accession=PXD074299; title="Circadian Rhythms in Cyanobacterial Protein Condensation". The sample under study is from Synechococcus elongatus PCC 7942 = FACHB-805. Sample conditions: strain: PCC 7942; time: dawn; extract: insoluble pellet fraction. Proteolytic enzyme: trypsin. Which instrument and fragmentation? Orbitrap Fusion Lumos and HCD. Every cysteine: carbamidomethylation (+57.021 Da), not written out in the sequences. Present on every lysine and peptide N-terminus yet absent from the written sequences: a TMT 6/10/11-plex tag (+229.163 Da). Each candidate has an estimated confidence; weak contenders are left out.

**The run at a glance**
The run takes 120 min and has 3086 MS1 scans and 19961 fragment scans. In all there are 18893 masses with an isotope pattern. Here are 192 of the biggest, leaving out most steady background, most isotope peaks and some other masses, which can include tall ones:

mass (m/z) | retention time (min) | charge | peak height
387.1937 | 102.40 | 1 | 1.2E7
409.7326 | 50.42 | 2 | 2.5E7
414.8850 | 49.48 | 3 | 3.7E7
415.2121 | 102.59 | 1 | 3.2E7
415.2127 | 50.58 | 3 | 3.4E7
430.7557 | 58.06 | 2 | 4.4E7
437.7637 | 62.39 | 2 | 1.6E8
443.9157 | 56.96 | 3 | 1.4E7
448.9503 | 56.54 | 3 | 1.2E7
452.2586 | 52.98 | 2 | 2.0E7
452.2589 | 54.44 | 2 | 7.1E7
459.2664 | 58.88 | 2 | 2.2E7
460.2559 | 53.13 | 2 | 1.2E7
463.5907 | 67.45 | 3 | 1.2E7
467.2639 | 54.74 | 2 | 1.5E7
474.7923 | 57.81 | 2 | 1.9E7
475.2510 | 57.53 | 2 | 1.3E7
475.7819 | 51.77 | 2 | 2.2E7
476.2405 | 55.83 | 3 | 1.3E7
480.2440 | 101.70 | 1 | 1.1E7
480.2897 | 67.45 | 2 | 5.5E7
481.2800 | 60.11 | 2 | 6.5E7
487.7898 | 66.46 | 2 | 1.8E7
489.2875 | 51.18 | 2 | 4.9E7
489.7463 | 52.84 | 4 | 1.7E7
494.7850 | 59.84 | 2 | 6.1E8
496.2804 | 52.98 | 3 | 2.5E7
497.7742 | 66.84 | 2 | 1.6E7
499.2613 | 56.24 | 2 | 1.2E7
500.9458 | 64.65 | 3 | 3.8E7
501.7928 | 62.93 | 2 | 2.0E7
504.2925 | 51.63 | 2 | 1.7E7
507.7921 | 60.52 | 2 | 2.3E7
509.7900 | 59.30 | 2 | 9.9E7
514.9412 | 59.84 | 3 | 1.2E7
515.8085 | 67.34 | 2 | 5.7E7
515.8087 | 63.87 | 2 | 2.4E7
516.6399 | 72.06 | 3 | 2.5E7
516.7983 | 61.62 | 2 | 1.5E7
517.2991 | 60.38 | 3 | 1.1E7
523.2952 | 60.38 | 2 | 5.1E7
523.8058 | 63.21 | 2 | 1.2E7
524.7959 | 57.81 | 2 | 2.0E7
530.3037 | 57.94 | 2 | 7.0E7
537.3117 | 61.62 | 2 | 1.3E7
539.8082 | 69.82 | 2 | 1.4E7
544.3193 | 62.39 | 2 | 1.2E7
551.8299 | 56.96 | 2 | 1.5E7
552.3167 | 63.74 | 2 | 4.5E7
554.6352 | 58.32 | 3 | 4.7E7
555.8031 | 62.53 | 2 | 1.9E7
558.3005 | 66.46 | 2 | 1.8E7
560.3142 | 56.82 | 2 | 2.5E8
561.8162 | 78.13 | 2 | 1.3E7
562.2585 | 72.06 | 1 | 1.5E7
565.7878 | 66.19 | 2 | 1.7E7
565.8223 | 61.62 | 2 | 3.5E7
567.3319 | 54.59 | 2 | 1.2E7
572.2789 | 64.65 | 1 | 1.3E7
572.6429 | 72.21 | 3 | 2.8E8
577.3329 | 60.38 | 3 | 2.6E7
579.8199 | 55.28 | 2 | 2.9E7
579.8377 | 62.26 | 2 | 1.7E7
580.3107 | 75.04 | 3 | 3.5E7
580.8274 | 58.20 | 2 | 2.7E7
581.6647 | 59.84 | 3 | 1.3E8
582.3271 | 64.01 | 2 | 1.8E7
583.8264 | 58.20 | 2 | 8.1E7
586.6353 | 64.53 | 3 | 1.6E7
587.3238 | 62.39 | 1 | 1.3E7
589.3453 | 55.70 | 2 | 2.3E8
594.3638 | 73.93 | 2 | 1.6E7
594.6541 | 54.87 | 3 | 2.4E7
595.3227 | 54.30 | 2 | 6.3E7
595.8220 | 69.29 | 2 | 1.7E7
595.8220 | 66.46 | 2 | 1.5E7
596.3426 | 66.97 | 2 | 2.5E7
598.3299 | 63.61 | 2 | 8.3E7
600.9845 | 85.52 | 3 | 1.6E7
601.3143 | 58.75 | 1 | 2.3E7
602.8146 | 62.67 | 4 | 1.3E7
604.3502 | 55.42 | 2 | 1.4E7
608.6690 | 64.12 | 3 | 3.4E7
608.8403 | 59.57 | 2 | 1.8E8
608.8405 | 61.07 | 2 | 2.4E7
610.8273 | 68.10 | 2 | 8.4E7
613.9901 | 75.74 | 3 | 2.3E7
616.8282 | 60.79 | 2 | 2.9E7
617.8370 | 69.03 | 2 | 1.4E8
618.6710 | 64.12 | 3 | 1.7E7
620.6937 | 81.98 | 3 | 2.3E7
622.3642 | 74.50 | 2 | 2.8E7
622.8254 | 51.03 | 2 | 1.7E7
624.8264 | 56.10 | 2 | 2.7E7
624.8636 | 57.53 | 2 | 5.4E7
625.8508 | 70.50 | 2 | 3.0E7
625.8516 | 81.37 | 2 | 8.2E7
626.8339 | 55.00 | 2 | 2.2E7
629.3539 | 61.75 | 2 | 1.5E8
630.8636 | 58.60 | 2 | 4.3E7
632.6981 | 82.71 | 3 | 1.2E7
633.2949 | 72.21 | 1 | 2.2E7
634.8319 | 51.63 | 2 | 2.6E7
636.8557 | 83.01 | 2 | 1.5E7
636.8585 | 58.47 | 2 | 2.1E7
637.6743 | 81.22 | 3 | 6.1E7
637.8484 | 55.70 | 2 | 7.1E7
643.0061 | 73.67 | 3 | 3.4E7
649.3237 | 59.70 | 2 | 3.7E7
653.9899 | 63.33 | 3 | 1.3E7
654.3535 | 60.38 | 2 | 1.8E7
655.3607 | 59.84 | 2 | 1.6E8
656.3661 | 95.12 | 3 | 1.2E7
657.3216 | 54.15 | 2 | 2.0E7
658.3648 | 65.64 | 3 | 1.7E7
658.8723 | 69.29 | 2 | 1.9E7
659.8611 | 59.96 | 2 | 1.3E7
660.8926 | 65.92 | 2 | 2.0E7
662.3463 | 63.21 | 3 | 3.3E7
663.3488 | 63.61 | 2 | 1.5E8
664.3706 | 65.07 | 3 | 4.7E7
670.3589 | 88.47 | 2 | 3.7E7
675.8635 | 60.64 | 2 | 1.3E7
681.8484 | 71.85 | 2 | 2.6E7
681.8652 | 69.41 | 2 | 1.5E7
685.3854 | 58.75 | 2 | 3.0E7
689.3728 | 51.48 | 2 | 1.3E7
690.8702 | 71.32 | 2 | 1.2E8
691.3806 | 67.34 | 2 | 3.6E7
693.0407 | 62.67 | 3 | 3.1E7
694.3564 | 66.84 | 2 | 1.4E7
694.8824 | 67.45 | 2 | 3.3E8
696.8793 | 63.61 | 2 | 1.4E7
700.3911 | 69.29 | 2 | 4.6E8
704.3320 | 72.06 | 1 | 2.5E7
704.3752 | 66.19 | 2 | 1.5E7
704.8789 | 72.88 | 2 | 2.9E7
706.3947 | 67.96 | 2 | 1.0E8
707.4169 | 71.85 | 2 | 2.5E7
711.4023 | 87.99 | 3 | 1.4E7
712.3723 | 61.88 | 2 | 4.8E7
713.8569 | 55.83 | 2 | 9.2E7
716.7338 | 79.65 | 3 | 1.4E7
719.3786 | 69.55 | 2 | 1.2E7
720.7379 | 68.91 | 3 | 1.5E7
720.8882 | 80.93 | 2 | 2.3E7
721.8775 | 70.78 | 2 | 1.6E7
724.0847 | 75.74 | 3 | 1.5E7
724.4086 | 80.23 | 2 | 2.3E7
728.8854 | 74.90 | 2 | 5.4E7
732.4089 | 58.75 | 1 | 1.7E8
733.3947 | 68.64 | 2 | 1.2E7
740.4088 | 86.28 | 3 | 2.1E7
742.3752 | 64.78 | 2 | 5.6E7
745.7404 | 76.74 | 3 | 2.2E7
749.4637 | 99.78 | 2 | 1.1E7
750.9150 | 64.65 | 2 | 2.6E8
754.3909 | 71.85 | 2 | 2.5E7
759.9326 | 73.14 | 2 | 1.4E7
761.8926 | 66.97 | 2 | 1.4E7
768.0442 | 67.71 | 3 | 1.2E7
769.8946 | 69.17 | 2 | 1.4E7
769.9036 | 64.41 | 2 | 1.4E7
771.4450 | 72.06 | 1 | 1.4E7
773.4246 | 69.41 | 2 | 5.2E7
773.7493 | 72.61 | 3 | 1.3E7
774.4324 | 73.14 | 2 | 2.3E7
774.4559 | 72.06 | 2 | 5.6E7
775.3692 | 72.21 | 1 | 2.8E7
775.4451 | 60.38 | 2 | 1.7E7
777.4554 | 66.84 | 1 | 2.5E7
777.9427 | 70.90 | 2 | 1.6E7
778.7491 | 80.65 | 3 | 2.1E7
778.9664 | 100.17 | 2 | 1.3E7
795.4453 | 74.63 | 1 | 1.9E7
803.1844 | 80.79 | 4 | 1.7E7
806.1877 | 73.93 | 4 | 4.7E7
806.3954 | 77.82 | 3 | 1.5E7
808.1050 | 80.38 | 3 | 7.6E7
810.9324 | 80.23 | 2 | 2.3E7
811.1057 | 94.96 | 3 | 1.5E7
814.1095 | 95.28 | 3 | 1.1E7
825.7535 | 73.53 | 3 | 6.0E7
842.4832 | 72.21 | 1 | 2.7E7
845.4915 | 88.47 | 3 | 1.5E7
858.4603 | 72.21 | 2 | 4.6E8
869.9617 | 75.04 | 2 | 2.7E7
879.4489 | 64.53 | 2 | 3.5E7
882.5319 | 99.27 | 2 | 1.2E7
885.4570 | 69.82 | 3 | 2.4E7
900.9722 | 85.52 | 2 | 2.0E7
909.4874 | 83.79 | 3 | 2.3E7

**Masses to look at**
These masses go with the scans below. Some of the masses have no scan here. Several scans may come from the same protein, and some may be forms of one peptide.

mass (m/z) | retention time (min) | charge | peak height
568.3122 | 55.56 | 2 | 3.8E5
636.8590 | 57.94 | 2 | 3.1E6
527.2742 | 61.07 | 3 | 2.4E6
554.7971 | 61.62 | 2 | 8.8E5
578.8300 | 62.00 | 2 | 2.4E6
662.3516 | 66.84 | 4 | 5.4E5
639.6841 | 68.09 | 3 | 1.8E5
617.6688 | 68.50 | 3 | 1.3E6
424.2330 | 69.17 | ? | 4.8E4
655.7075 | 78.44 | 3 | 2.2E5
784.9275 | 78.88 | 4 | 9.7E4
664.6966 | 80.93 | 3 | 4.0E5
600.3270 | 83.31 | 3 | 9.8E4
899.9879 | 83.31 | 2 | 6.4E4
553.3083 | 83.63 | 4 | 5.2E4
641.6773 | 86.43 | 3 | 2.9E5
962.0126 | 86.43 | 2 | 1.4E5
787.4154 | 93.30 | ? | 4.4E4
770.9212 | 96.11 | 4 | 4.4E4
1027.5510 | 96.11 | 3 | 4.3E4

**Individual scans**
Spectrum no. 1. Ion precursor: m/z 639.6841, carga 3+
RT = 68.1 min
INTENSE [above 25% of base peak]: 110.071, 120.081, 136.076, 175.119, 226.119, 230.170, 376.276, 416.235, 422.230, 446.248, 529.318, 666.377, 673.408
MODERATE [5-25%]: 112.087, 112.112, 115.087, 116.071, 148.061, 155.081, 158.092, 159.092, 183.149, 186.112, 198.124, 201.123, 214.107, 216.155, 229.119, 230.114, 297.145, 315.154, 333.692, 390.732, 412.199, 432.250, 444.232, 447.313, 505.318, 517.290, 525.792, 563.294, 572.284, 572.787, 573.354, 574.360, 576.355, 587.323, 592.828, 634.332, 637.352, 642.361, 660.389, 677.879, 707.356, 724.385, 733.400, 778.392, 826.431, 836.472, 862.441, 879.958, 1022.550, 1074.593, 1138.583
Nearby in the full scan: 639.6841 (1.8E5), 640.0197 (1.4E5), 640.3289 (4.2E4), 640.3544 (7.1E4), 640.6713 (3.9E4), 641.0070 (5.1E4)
Candidate sequences:
- LGRDGDLVEVAPGYAR	fairly high
Source protein: Large ribosomal subunit protein bL9 (rplI, Q31K30)
What each peak is:
imm(R-NH3)	112.087
imm(Y)	136.076
y1-NH3	158.092
y1	175.119
int(APG)	226.119
intact tag	230.170
b6²⁺	422.230
y5	563.294
b9²⁺	592.828
y6	634.332
b10²⁺	642.361
b11²⁺	677.879
y7	733.400
b6-NH3	826.431
y8	862.441
y10	1074.593

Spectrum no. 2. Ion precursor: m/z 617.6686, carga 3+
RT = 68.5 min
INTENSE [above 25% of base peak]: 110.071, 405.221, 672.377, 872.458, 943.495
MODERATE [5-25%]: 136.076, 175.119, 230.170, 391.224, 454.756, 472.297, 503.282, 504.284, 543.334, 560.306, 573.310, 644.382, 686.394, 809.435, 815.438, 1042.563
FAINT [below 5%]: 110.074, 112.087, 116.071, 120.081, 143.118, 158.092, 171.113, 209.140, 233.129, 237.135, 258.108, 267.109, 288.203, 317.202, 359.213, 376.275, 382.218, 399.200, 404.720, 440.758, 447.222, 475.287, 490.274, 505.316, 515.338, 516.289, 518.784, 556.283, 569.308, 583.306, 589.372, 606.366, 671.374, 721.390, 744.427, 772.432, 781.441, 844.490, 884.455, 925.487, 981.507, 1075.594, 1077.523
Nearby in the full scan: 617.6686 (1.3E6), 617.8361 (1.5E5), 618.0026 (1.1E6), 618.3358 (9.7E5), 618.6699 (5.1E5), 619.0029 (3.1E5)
Candidate sequences:
- EIAEHVAGEIGGGNLR	high
Source protein: RING-type E3 ubiquitin transferase (Synpcc7942_1526, Q31N13)
What each peak is:
imm(H)	110.071
imm(R-NH3)	112.087
int(VA-CO)	143.118
y1-NH3	158.092
int(VA)	171.113
y1	175.119
int(HV-CO)	209.140
intact tag	230.170
int(HV)	237.135
int(AGE)	258.108
int(EH)	267.109
y2	288.203
b1	359.213
b5²⁺	405.221
b6²⁺	454.756
b2	472.297
b7²⁺	490.274
a3	515.338
y5	516.289
b8²⁺	518.784
b3	543.334
y6-NH3	556.283
y6	573.310
b9²⁺	583.306
a4	644.382
b4	672.377
y7	686.394
a5	781.441
b5	809.435
y8	815.438
y9	872.458
y10-H2O	925.487
y10	943.495
y11	1042.563

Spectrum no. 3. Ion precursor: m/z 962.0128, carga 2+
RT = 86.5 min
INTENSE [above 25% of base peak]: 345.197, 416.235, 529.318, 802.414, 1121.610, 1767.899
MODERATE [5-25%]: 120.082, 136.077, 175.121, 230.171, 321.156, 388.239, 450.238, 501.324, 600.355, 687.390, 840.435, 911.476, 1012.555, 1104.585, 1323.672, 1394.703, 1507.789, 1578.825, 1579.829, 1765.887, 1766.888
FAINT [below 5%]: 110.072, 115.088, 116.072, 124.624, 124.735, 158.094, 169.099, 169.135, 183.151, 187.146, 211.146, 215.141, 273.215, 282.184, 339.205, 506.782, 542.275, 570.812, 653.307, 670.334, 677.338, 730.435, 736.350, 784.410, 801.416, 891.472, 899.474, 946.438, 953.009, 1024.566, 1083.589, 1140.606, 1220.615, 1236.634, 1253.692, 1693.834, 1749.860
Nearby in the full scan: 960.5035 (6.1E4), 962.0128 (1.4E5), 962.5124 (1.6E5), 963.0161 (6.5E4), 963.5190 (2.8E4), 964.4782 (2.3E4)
Candidate sequences:
- DAIASDPLAGLQGFYR	high
Source protein: Alpha/beta hydrolase (Synpcc7942_0028, Q31SA9)
What each peak is:
imm(F)	120.082
imm(Y)	136.077
y1-NH3	158.094
y1	175.121
int(PL-CO)	183.151
int(PL)	211.146
intact tag	230.171
int(PLA)	282.184
y2-NH3	321.156
int(PLAG)	339.205
b1	345.197
a2	388.239
b2	416.235
a3	501.324
b3	529.318
y4	542.275
b4	600.355
y5-NH3	653.307
y5	670.334
b5	687.390
b6-H2O	784.410
b6	802.414
y7	840.435
b7	899.474
y8	911.476
precursor-H2O²⁺	953.009
b8	1012.555
y9	1024.566
b9	1083.589
y10-NH3	1104.585
y10	1121.610
b10	1140.606
y11	1236.634
b11	1253.692
y12	1323.672
y13	1394.703
y14	1507.789
y15	1578.825
y15 13C	1579.829

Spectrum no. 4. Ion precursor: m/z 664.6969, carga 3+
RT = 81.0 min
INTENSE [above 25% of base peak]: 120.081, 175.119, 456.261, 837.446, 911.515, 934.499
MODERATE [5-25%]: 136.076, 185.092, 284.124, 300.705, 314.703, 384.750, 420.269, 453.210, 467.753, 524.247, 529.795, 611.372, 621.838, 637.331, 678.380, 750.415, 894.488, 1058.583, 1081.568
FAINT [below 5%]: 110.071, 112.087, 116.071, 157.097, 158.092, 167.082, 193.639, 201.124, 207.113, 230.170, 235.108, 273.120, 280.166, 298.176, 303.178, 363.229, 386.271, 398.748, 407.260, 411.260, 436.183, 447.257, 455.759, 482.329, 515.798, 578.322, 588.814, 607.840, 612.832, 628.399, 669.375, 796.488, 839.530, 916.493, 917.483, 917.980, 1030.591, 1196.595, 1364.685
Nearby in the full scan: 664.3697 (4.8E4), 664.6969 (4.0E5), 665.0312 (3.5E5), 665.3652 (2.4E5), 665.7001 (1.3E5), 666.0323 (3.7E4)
Candidate sequences:
- RLEPADFPSLLAYDR	high
Source protein: N-acetyltransferase domain-containing protein (Synpcc7942_2115, Q31LC4)
What each peak is:
imm(R-NH3)	112.087
imm(F)	120.081
imm(Y)	136.076
int(PS-CO)	157.097
y1-NH3	158.092
int(PS-H2O)	167.082
y1	175.119
int(PS)	185.092
b1²⁺	193.639
int(SL)	201.124
int(AY-CO)	207.113
intact tag	230.170
int(AY)	235.108
y2-NH3	273.120
int(PSL-H2O)	280.166
int(PAD)	284.124
int(PSL)	298.176
b3²⁺	314.703
b4²⁺	363.229
b1	386.271
b5²⁺	398.748
int(PSLL)	411.260
y3-NH3	436.183
b6-H2O²⁺	447.257
y3	453.210
b6²⁺	456.261
y8²⁺	467.753
b2-NH3	482.329
y4	524.247
b7²⁺	529.795
b8²⁺	578.322
b3-NH3	611.372
b9-H2O²⁺	612.832
b9²⁺	621.838
b3	628.399
y5	637.331
b10-H2O²⁺	669.375
b10²⁺	678.380
y6	750.415
b5	796.488
y7	837.446
b6-NH3	894.488
b6	911.515
y8-H2O	916.493
y8	934.499
a7	1030.591
b7	1058.583
y9	1081.568
y10	1196.595
y12	1364.685

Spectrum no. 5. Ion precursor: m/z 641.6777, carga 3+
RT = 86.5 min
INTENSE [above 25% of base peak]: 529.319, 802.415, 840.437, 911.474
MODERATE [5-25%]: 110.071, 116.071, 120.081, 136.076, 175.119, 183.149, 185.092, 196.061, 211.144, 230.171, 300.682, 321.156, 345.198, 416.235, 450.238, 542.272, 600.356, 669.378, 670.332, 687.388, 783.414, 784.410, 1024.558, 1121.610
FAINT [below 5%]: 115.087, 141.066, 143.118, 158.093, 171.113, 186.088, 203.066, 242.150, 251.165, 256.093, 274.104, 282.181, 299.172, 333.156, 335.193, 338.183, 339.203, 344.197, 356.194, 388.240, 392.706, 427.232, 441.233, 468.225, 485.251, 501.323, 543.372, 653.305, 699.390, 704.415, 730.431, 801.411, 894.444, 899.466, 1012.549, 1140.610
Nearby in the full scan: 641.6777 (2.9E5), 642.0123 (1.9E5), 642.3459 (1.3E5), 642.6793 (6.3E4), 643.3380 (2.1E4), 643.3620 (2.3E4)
The same neutral mass as scan 3, at another charge and at about the same time. Recurring here: scan 3's b10, y1, y4, y5, y7, y8, y9 and y10.
Candidate sequences:
- DAIASDPLAGLQGFYR	high
Source protein: Alpha/beta hydrolase (Synpcc7942_0028, Q31SA9)
What each peak is:
imm(F)	120.081
imm(Y)	136.076
int(GL-CO)	143.118
y1-NH3	158.093
int(GL)	171.113
y1	175.119
int(PL-CO)	183.149
int(QG)	186.088
int(SD)	203.066
int(PL)	211.144
intact tag	230.171
int(LQ)	242.150
int(ASD-H2O)	256.093
int(ASD)	274.104
int(PLA)	282.181
int(GLQ)	299.172
y2-NH3	321.156
int(QGF)	333.156
y2	338.183
int(PLAG)	339.203
b1	345.198
int(GLQG)	356.194
a2	388.240
b2	416.235
y3-NH3	468.225
y3	485.251
a3	501.323
b3	529.319
y4	542.272
b4	600.356
y5-NH3	653.305
b5-H2O	669.378
y5	670.332
b5	687.388
y6	783.414
b6-H2O	784.410
b6	802.415
y7	840.437
y8-NH3	894.444
b7	899.466
y8	911.474
b8	1012.549
y9	1024.558
y10	1121.610
b10	1140.610

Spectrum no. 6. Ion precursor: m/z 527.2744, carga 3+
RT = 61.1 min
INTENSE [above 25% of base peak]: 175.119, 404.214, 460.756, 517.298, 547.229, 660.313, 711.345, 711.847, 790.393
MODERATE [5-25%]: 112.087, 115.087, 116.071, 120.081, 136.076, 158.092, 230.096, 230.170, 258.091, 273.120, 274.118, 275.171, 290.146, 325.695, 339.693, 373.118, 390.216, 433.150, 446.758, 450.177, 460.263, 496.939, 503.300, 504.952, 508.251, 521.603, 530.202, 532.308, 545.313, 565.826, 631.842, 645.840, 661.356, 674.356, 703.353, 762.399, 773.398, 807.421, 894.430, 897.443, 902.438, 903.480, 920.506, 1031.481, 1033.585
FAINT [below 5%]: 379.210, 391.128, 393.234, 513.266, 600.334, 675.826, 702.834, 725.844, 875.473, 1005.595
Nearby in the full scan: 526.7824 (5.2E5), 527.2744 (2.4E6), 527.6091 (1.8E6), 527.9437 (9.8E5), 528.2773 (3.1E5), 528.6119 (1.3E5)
Candidate sequences:
- YREEILPCDR	high
Source protein: RING-type E3 ubiquitin transferase (Synpcc7942_1526, Q31N13)
What each peak is:
imm(R-NH3)	112.087
imm(Y)	136.076
y1-NH3	158.092
y1	175.119
int(PC-CO)	230.096
intact tag	230.170
int(PC)	258.091
y2-NH3	273.120
y4²⁺	274.118
b2²⁺	275.171
y2	290.146
b3²⁺	339.693
int(PCD)	373.118
b1	393.234
b4²⁺	404.214
y3-NH3	433.150
y3	450.177
b5²⁺	460.756
b6²⁺	517.298
precursor-NH3³⁺	521.603
y4-NH3	530.202
b2-NH3	532.308
y4	547.229
b7²⁺	565.826
b8²⁺	645.840
y5	660.313
b3-NH3	661.356
b9²⁺	703.353
y6	773.398
b4-NH3	790.393
b4	807.421
y7	902.438
b5-NH3	903.480
b5	920.506
a6	1005.595
y8	1031.481
b6	1033.585

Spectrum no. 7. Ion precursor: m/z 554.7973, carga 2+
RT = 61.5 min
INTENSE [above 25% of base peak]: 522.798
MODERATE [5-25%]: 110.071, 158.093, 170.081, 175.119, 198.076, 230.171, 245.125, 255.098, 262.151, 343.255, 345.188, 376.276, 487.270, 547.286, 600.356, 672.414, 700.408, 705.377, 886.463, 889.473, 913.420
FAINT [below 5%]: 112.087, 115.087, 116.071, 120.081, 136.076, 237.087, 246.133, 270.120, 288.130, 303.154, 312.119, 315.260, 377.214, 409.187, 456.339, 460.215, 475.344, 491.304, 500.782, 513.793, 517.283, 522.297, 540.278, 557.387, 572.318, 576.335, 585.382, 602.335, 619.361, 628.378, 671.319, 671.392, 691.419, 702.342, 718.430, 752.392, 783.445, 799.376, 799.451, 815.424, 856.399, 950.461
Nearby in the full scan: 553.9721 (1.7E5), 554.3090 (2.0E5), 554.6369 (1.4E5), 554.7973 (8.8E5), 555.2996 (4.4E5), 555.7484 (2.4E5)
Candidate sequences:
- LLEDM[Oxidation]SR	high
Source protein: Fimbrial assembly protein PilC-like (Synpcc7942_2069, Q31LH0)
What each peak is:
imm(R-NH3)	112.087
y1-NH3	158.093
y1	175.119
intact tag	230.171
y2-NH3	245.125
y2-NH3 13C	246.133
y2	262.151
a1	315.260
b1	343.255
y3-CH4SO	345.188
y3	409.187
b2	456.339
y4-CH4SO	460.215
precursor-CH4SO²⁺	522.798
a3	557.387
b3	585.382
a4	672.414
b4	700.408
y6-CH4SO	702.342
b5-CH4SO	783.445

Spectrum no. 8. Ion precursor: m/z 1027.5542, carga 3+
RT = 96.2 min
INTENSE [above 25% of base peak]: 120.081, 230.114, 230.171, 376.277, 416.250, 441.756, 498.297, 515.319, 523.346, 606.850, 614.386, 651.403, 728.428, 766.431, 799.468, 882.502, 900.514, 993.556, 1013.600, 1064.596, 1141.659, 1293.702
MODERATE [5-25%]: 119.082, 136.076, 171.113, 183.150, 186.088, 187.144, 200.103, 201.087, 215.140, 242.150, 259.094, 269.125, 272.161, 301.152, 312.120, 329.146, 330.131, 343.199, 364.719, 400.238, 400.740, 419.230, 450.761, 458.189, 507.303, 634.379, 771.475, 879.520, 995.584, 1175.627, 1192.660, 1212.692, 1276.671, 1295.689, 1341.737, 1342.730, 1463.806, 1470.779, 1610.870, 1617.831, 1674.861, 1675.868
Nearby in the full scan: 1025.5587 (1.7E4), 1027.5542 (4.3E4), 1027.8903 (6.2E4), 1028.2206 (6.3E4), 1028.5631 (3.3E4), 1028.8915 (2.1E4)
Candidate sequences:
- WVVNATIQAEEFGITQANIDQFK	high
Source protein: Extracellular solute-binding protein, family 3 (Synpcc7942_0246, Q31RP1)
What each peak is:
imm(F)	120.081
int(GI)	171.113
int(NA)	186.088
int(TI-CO)	187.144
int(QA)	200.103
int(AE)	201.087
int(TI)	215.140
int(TQ)	230.114
intact tag	230.171
int(IQ)	242.150
int(EE)	259.094
int(GIT)	272.161
int(TQA)	301.152
int(AEE-H2O)	312.120
int(QAE)	329.146
int(AEE)	330.131
int(TIQ)	343.199
y1	376.277
b1	416.250
int(FGIT)	419.230
int(QAEE)	458.189
b2	515.319
y2	523.346
b3	614.386
y3-NH3	634.379
y3	651.403
b4	728.428
y4	766.431
a5	771.475
b5	799.468
y5	879.520
b6-H2O	882.502
b6	900.514
y6	993.556
b7-H2O	995.584
b7	1013.600
y7	1064.596
b8	1141.659
y8-NH3	1175.627
y8	1192.660
b9	1212.692
y9-NH3	1276.671
y9	1293.702
b10	1341.737
b10 13C	1342.730
y11	1463.806
b11	1470.779
y12	1610.870
b13	1674.861
b13 13C	1675.868

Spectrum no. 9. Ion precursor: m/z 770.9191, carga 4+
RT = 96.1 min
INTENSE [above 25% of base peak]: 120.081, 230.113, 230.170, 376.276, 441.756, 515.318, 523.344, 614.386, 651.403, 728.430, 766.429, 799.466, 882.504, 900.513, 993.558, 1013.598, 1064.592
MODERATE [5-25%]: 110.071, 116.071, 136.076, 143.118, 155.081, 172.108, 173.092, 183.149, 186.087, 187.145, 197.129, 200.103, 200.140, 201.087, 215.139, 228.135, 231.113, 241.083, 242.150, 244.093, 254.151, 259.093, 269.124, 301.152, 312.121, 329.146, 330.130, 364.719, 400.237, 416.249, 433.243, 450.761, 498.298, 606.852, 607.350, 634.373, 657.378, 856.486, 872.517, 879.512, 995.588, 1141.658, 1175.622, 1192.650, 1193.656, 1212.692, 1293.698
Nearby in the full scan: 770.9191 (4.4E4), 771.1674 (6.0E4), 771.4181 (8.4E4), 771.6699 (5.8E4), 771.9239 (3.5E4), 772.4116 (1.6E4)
The same neutral mass as scan 8, in a different charge state and at about the same time. Shared peaks include that scan's y2, y3, y4, y5, y6, y7, y8 and y9.
Candidate sequences:
- WVVNATIQAEEFGITQANIDQFK	high
Source protein: Extracellular solute-binding protein, family 3 (Synpcc7942_0246, Q31RP1)
What each peak is:
imm(F)	120.081
int(AT-H2O)	155.081
int(QA-CO)	172.108
int(AT)	173.092
int(NA)	186.087
int(TI-CO)	187.145
int(TI-H2O)	197.129
int(QA)	200.103
int(NI-CO)	200.140
int(AE)	201.087
int(TI)	215.139
int(NI)	228.135
int(TQ)	230.113
intact tag	230.170
int(TQ) 13C	231.113
int(EE-H2O)	241.083
int(IQ)	242.150
int(DQ)	244.093
int(EE)	259.093
int(TQA)	301.152
int(AEE-H2O)	312.121
int(QAE)	329.146
int(AEE)	330.130
y1	376.276
b1	416.249
b2	515.318
y2	523.344
b3	614.386
y3-NH3	634.373
y3	651.403
b4	728.430
y4	766.429
b5	799.466
a6	872.517
y5	879.512
b6-H2O	882.504
b6	900.513
y6	993.558
b7-H2O	995.588
b7	1013.598
y7	1064.592
b8	1141.658
y8-NH3	1175.622
y8	1192.650
y8 13C	1193.656
b9	1212.692
y9	1293.698

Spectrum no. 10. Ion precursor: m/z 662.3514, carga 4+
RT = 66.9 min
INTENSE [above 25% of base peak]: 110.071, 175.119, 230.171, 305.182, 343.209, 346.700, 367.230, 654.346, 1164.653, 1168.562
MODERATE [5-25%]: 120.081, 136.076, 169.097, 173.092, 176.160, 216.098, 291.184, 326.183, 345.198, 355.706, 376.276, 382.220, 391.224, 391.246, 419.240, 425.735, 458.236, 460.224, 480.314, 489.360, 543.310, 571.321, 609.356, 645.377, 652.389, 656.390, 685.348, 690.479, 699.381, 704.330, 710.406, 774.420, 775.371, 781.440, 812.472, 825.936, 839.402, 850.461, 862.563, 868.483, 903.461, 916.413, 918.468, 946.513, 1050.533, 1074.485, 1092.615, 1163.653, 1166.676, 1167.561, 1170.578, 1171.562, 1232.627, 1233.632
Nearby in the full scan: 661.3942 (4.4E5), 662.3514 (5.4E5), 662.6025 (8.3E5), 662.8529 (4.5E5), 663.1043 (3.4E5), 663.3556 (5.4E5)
Candidate sequences:
- HIETASQPALHYEQLQIDPAR	high
Source protein: Two component transcriptional regulator, winged helix family (Synpcc7942_0556, Q31QT1)
What each peak is:
imm(H)	110.071
imm(Y)	136.076
int(PA)	169.097
int(TA)	173.092
y1	175.119
int(SQ)	216.098
intact tag	230.171
b3²⁺	305.182
y3-NH3	326.183
y3	343.209
b4-H2O²⁺	346.700
b4²⁺	355.706
b1	367.230
b5-H2O²⁺	382.220
b5²⁺	391.224
int(PALH)	419.240
b6-H2O²⁺	425.735
y4	458.236
b2	480.314
y5	571.321
b3	609.356
y11²⁺	685.348
y6	699.381
b4	710.406
b5	781.440
y14²⁺	825.936
b6-H2O	850.461
y10	1232.627
y10 13C	1233.632

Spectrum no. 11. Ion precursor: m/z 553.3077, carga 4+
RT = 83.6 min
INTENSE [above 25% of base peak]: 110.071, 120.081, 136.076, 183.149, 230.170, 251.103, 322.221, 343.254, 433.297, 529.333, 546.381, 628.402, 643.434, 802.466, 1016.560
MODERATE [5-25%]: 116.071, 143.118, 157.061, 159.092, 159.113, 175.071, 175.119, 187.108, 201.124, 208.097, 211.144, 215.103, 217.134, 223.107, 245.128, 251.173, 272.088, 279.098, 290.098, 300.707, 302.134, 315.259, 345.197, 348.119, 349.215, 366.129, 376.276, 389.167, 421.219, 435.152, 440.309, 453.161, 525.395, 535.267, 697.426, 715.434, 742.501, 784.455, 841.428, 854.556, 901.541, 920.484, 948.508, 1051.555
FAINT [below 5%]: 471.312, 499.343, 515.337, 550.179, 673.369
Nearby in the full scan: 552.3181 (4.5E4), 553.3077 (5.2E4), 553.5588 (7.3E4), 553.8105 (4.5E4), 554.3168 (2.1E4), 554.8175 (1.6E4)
Candidate sequences:
- LWVSSVDYSSDVPIGK	high
Source protein: Isoleucine--tRNA ligase (ileS, Q5N1G1)
What each peak is:
imm(Y)	136.076
int(SS-H2O)	157.061
imm(W)	159.092
int(VS-CO)	159.113
int(SS)	175.071
int(PI-CO)	183.149
int(VS)	187.108
int(PI)	211.144
int(VD)	215.103
int(YS-CO)	223.107
intact tag	230.170
int(YS)	251.103
int(SSD-H2O)	272.088
int(DY)	279.098
int(SSD)	290.098
int(SVD)	302.134
a1	315.259
y4²⁺	322.221
b1	343.254
int(DYS-H2O)	348.119
int(DYS)	366.129
y1	376.276
int(SSVD)	389.167
y2	433.297
int(DYSS)	453.161
b2	529.333
y3	546.381
b3	628.402
y4	643.434
b4-H2O	697.426
b4	715.434
y5	742.501
b5-H2O	784.455
b5	802.466
b6	901.541
b7	1016.560

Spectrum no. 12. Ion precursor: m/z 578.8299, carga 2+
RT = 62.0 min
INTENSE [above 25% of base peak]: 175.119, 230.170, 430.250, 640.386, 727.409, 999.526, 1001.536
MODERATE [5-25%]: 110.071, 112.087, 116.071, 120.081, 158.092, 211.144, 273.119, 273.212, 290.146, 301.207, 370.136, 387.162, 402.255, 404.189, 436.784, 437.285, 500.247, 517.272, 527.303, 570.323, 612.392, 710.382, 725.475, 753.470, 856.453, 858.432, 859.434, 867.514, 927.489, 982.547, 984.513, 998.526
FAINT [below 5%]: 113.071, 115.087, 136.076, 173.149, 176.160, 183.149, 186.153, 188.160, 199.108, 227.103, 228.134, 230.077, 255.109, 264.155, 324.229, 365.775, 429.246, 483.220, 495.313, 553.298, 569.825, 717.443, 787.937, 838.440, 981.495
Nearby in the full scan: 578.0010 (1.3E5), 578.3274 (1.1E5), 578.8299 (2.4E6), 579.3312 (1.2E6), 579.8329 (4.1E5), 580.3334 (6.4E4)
Candidate sequences:
- AEPLLNDR	high
Source protein: Sirohydrochlorin cobaltochelatase (Synpcc7942_2611, Q31JX8)
What each peak is:
imm(R-NH3)	112.087
y1-NH3	158.092
y1	175.119
int(PL-CO)	183.149
int(EP-CO)	199.108
int(PL)	211.144
int(EP)	227.103
int(LN)	228.134
int(ND)	230.077
intact tag	230.170
y2-NH3	273.119
a1	273.212
y2	290.146
b1	301.207
int(PLL)	324.229
y3-NH3	387.162
a2	402.255
y3	404.189
b2	430.250
y4-NH3	500.247
y4	517.272
b3	527.303
int(PLLND)	553.298
precursor-H2O²⁺	569.825
precursor-NH3²⁺	570.323
a4	612.392
b4	640.386
y6-NH3	710.382
a5	725.475
y6	727.409
b5	753.470
y7-H2O	838.440
y7	856.453
b6	867.514
b7	982.547

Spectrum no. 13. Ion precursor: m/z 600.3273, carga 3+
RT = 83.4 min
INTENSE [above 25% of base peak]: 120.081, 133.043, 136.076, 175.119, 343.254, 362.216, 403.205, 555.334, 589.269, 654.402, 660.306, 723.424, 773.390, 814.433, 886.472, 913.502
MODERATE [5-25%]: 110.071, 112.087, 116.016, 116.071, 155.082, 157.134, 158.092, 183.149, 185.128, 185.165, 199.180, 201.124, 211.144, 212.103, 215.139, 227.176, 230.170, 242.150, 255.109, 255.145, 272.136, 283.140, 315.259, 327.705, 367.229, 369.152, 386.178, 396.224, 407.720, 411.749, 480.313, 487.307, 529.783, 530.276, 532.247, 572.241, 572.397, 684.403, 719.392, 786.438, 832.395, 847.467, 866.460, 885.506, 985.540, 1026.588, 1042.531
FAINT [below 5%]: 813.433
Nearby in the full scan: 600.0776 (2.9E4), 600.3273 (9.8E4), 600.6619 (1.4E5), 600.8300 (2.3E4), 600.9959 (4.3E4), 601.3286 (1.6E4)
Candidate sequences:
- LPDVCVILAGEGGNR	high
Source protein: Glycosyltransferase (Synpcc7942_1902, Q31LY7)
What each peak is:
imm(R-NH3)	112.087
imm(C(cam))	133.043
int(LA-CO)	157.134
y1-NH3	158.092
y1	175.119
int(LA)	185.128
int(IL-CO)	199.180
int(IL)	227.176
intact tag	230.170
int(LAG)	242.150
y2-NH3	272.136
a1	315.259
b1	343.254
y4-NH3	386.178
y4	403.205
y5	532.247
b3	555.334
y6-NH3	572.241
y6	589.269
b4	654.402
y7	660.306
y8	773.390
a5	786.438
b5	814.433
a6	885.506
y9	886.472
b6	913.502
y10	985.540
b7	1026.588

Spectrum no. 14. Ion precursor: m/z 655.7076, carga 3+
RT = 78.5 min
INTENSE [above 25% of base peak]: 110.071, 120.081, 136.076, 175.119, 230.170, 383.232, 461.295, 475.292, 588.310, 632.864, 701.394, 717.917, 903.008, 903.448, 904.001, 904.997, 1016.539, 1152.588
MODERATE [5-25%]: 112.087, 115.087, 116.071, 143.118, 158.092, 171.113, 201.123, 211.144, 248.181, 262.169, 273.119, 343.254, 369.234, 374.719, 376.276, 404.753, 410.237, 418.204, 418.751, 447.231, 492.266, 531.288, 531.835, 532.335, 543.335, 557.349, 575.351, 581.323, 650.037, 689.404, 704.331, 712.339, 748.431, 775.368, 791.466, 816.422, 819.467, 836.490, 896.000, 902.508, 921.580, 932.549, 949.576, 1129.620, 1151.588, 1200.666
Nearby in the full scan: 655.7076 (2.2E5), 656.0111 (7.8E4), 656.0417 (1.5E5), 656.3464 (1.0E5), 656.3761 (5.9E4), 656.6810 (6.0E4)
Candidate sequences:
- HRLEALISDLGLQDR	high
Source protein: Glycosyltransferase (Synpcc7942_1902, Q31LY7)
What each peak is:
imm(H)	110.071
imm(R-NH3)	112.087
int(LG-CO)	143.118
y1-NH3	158.092
int(LG)	171.113
y1	175.119
int(IS)	201.123
intact tag	230.170
b2²⁺	262.169
y2-NH3	273.119
b4-NH3²⁺	374.719
b4²⁺	383.232
b5-NH3²⁺	410.237
y3	418.204
b5²⁺	418.751
b6²⁺	475.292
y4	531.288
b7²⁺	531.835
b7²⁺ 13C	532.335
b8²⁺	575.351
y5	588.310
b9²⁺	632.864
precursor-NH3³⁺	650.037
b10²⁺	689.404
y6	701.394
b11²⁺	717.917
b4-NH3	748.431
y7	816.422
b5-NH3	819.467
b5	836.490
b14²⁺	896.000
y8	903.448
a6	921.580
b6-NH3	932.549
b6	949.576
y9	1016.539
y10	1129.620
y11	1200.666

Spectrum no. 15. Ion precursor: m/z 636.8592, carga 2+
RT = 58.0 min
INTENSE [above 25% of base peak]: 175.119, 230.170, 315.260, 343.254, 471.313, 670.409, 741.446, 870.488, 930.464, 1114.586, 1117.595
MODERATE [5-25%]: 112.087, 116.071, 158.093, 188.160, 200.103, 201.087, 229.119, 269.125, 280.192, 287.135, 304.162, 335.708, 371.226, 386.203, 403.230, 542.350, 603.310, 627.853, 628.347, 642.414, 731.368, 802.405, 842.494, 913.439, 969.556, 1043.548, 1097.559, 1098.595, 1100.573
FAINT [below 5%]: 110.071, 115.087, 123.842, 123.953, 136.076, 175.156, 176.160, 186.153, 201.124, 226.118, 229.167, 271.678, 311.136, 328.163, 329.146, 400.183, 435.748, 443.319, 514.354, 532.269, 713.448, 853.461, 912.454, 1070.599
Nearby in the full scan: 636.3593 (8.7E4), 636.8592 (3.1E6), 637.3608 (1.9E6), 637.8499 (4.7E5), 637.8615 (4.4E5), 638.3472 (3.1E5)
Candidate sequences:
- LQAQAEVER	high
Source protein: Membrane protease subunit (Synpcc7942_2141, Q31L98)
What each peak is:
imm(R-NH3)	112.087
y1-NH3	158.093
y1	175.119
int(QA)	200.103
int(AE)	201.087
int(EV-CO)	201.124
int(EV)	229.119
intact tag	230.170
y2-NH3	287.135
y2	304.162
int(QAE-H2O)	311.136
a1	315.260
int(QAQ)	328.163
int(QAE)	329.146
b1	343.254
y3-NH3	386.203
int(AQAE)	400.183
y3	403.230
a2	443.319
b2	471.313
a3	514.354
y4	532.269
b3	542.350
y5	603.310
precursor-H2O²⁺	627.853
precursor-NH3²⁺	628.347
a4	642.414
b4	670.409
a5	713.448
y6	731.368
b5	741.446
y7	802.405
a6	842.494
b6-NH3	853.461
b6	870.488
y8-H2O	912.454
y8-NH3	913.439
y8	930.464
b7	969.556
a8	1070.599
b8	1098.595

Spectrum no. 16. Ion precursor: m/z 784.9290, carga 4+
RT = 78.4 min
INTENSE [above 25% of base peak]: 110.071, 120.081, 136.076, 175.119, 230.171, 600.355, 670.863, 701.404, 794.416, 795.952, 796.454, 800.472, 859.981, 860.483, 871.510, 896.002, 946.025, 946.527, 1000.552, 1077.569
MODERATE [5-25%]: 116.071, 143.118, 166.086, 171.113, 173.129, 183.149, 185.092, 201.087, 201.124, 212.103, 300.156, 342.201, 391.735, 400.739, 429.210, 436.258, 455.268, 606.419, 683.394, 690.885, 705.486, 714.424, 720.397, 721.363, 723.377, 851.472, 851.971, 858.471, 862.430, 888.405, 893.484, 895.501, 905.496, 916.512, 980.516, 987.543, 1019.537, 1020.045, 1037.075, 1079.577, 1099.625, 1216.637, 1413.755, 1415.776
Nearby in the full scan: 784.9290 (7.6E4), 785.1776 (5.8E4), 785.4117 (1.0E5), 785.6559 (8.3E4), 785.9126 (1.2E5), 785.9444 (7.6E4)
Candidate sequences:
- ALGETVAEVM[Oxidation]TAQPLTIAADRPLPEAAR	high
Source protein: CBS (SEM0025, Q8GJL5)
What each peak is:
y1	175.119
intact tag	230.171
int(LGE)	300.156
y4-NH3	429.210
y8²⁺	455.268
b4	600.355
b5-H2O	683.394
y13²⁺	690.885
b5	701.404
y15²⁺	795.952
y15²⁺ 13C	796.454
b6	800.472
y16-NH3²⁺	851.472
y16-NH3²⁺ 13C	851.971
y16²⁺	859.981
y16²⁺ 13C	860.483
b7	871.510
y17²⁺	895.501
y17²⁺ 13C	896.002
y18²⁺	946.025
y18²⁺ 13C	946.527
y19-CH4SO²⁺	987.543
b8	1000.552
y19²⁺	1019.537
y19²⁺ 13C	1020.045
b9	1099.625

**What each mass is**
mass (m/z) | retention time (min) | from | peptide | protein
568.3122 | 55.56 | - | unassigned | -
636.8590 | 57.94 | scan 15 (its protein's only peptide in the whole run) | LQAQAEVER | Membrane protease subunit (Q31L98) (rests on one peptide)
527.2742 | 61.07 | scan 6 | YREEILPCDR | RING-type E3 ubiquitin transferase (Q31N13)
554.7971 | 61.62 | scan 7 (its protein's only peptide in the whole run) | LLEDM[Oxidation]SR | Fimbrial assembly protein PilC-like (Q31LH0) (rests on one peptide)
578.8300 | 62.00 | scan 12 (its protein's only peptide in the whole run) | AEPLLNDR | Sirohydrochlorin cobaltochelatase (Q31JX8) (rests on one peptide)
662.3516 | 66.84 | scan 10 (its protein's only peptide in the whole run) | HIETASQPALHYEQLQIDPAR | Two component transcriptional regulator, winged helix family (Q31QT1) (rests on one peptide)
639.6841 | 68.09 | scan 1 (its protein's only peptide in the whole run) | LGRDGDLVEVAPGYAR | rplI (rests on one peptide)
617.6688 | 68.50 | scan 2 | EIAEHVAGEIGGGNLR | RING-type E3 ubiquitin transferase (Q31N13)
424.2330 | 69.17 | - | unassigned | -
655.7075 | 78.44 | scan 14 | HRLEALISDLGLQDR | Glycosyltransferase (Q31LY7)
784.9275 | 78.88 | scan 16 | ALGETVAEVM[Oxidation]TAQPLTIAADRPLPEAAR | CBS (Q8GJL5)
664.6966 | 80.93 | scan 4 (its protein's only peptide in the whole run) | RLEPADFPSLLAYDR | N-acetyltransferase domain-containing protein (Q31LC4) (rests on one peptide)
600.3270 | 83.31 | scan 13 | LPDVCVILAGEGGNR | Glycosyltransferase (Q31LY7)
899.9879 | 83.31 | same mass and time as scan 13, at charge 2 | LPDVCVILAGEGGNR | Glycosyltransferase (Q31LY7)
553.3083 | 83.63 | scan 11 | LWVSSVDYSSDVPIGK | ileS
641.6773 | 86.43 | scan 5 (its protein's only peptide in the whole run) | DAIASDPLAGLQGFYR | Alpha/beta hydrolase (Q31SA9) (rests on one peptide)
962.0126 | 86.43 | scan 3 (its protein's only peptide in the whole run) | DAIASDPLAGLQGFYR | Alpha/beta hydrolase (Q31SA9) (rests on one peptide)
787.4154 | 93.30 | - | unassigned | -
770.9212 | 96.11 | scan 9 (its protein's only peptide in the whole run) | WVVNATIQAEEFGITQANIDQFK | Extracellular solute-binding protein, family 3 (Q31RP1) (rests on one peptide)
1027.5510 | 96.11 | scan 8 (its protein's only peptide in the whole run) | WVVNATIQAEEFGITQANIDQFK | Extracellular solute-binding protein, family 3 (Q31RP1) (rests on one peptide)

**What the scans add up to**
- Scans 2 and 6: 2 peptides of RING-type E3 ubiquitin transferase (Synpcc7942_1526, Q31N13). These scans cover residues 44-59 and 186-195 of its 263 residues.
- Scans 13 and 14: 2 peptides of Glycosyltransferase (Synpcc7942_1902, Q31LY7). These scans cover residues 201-230 of its 348 residues.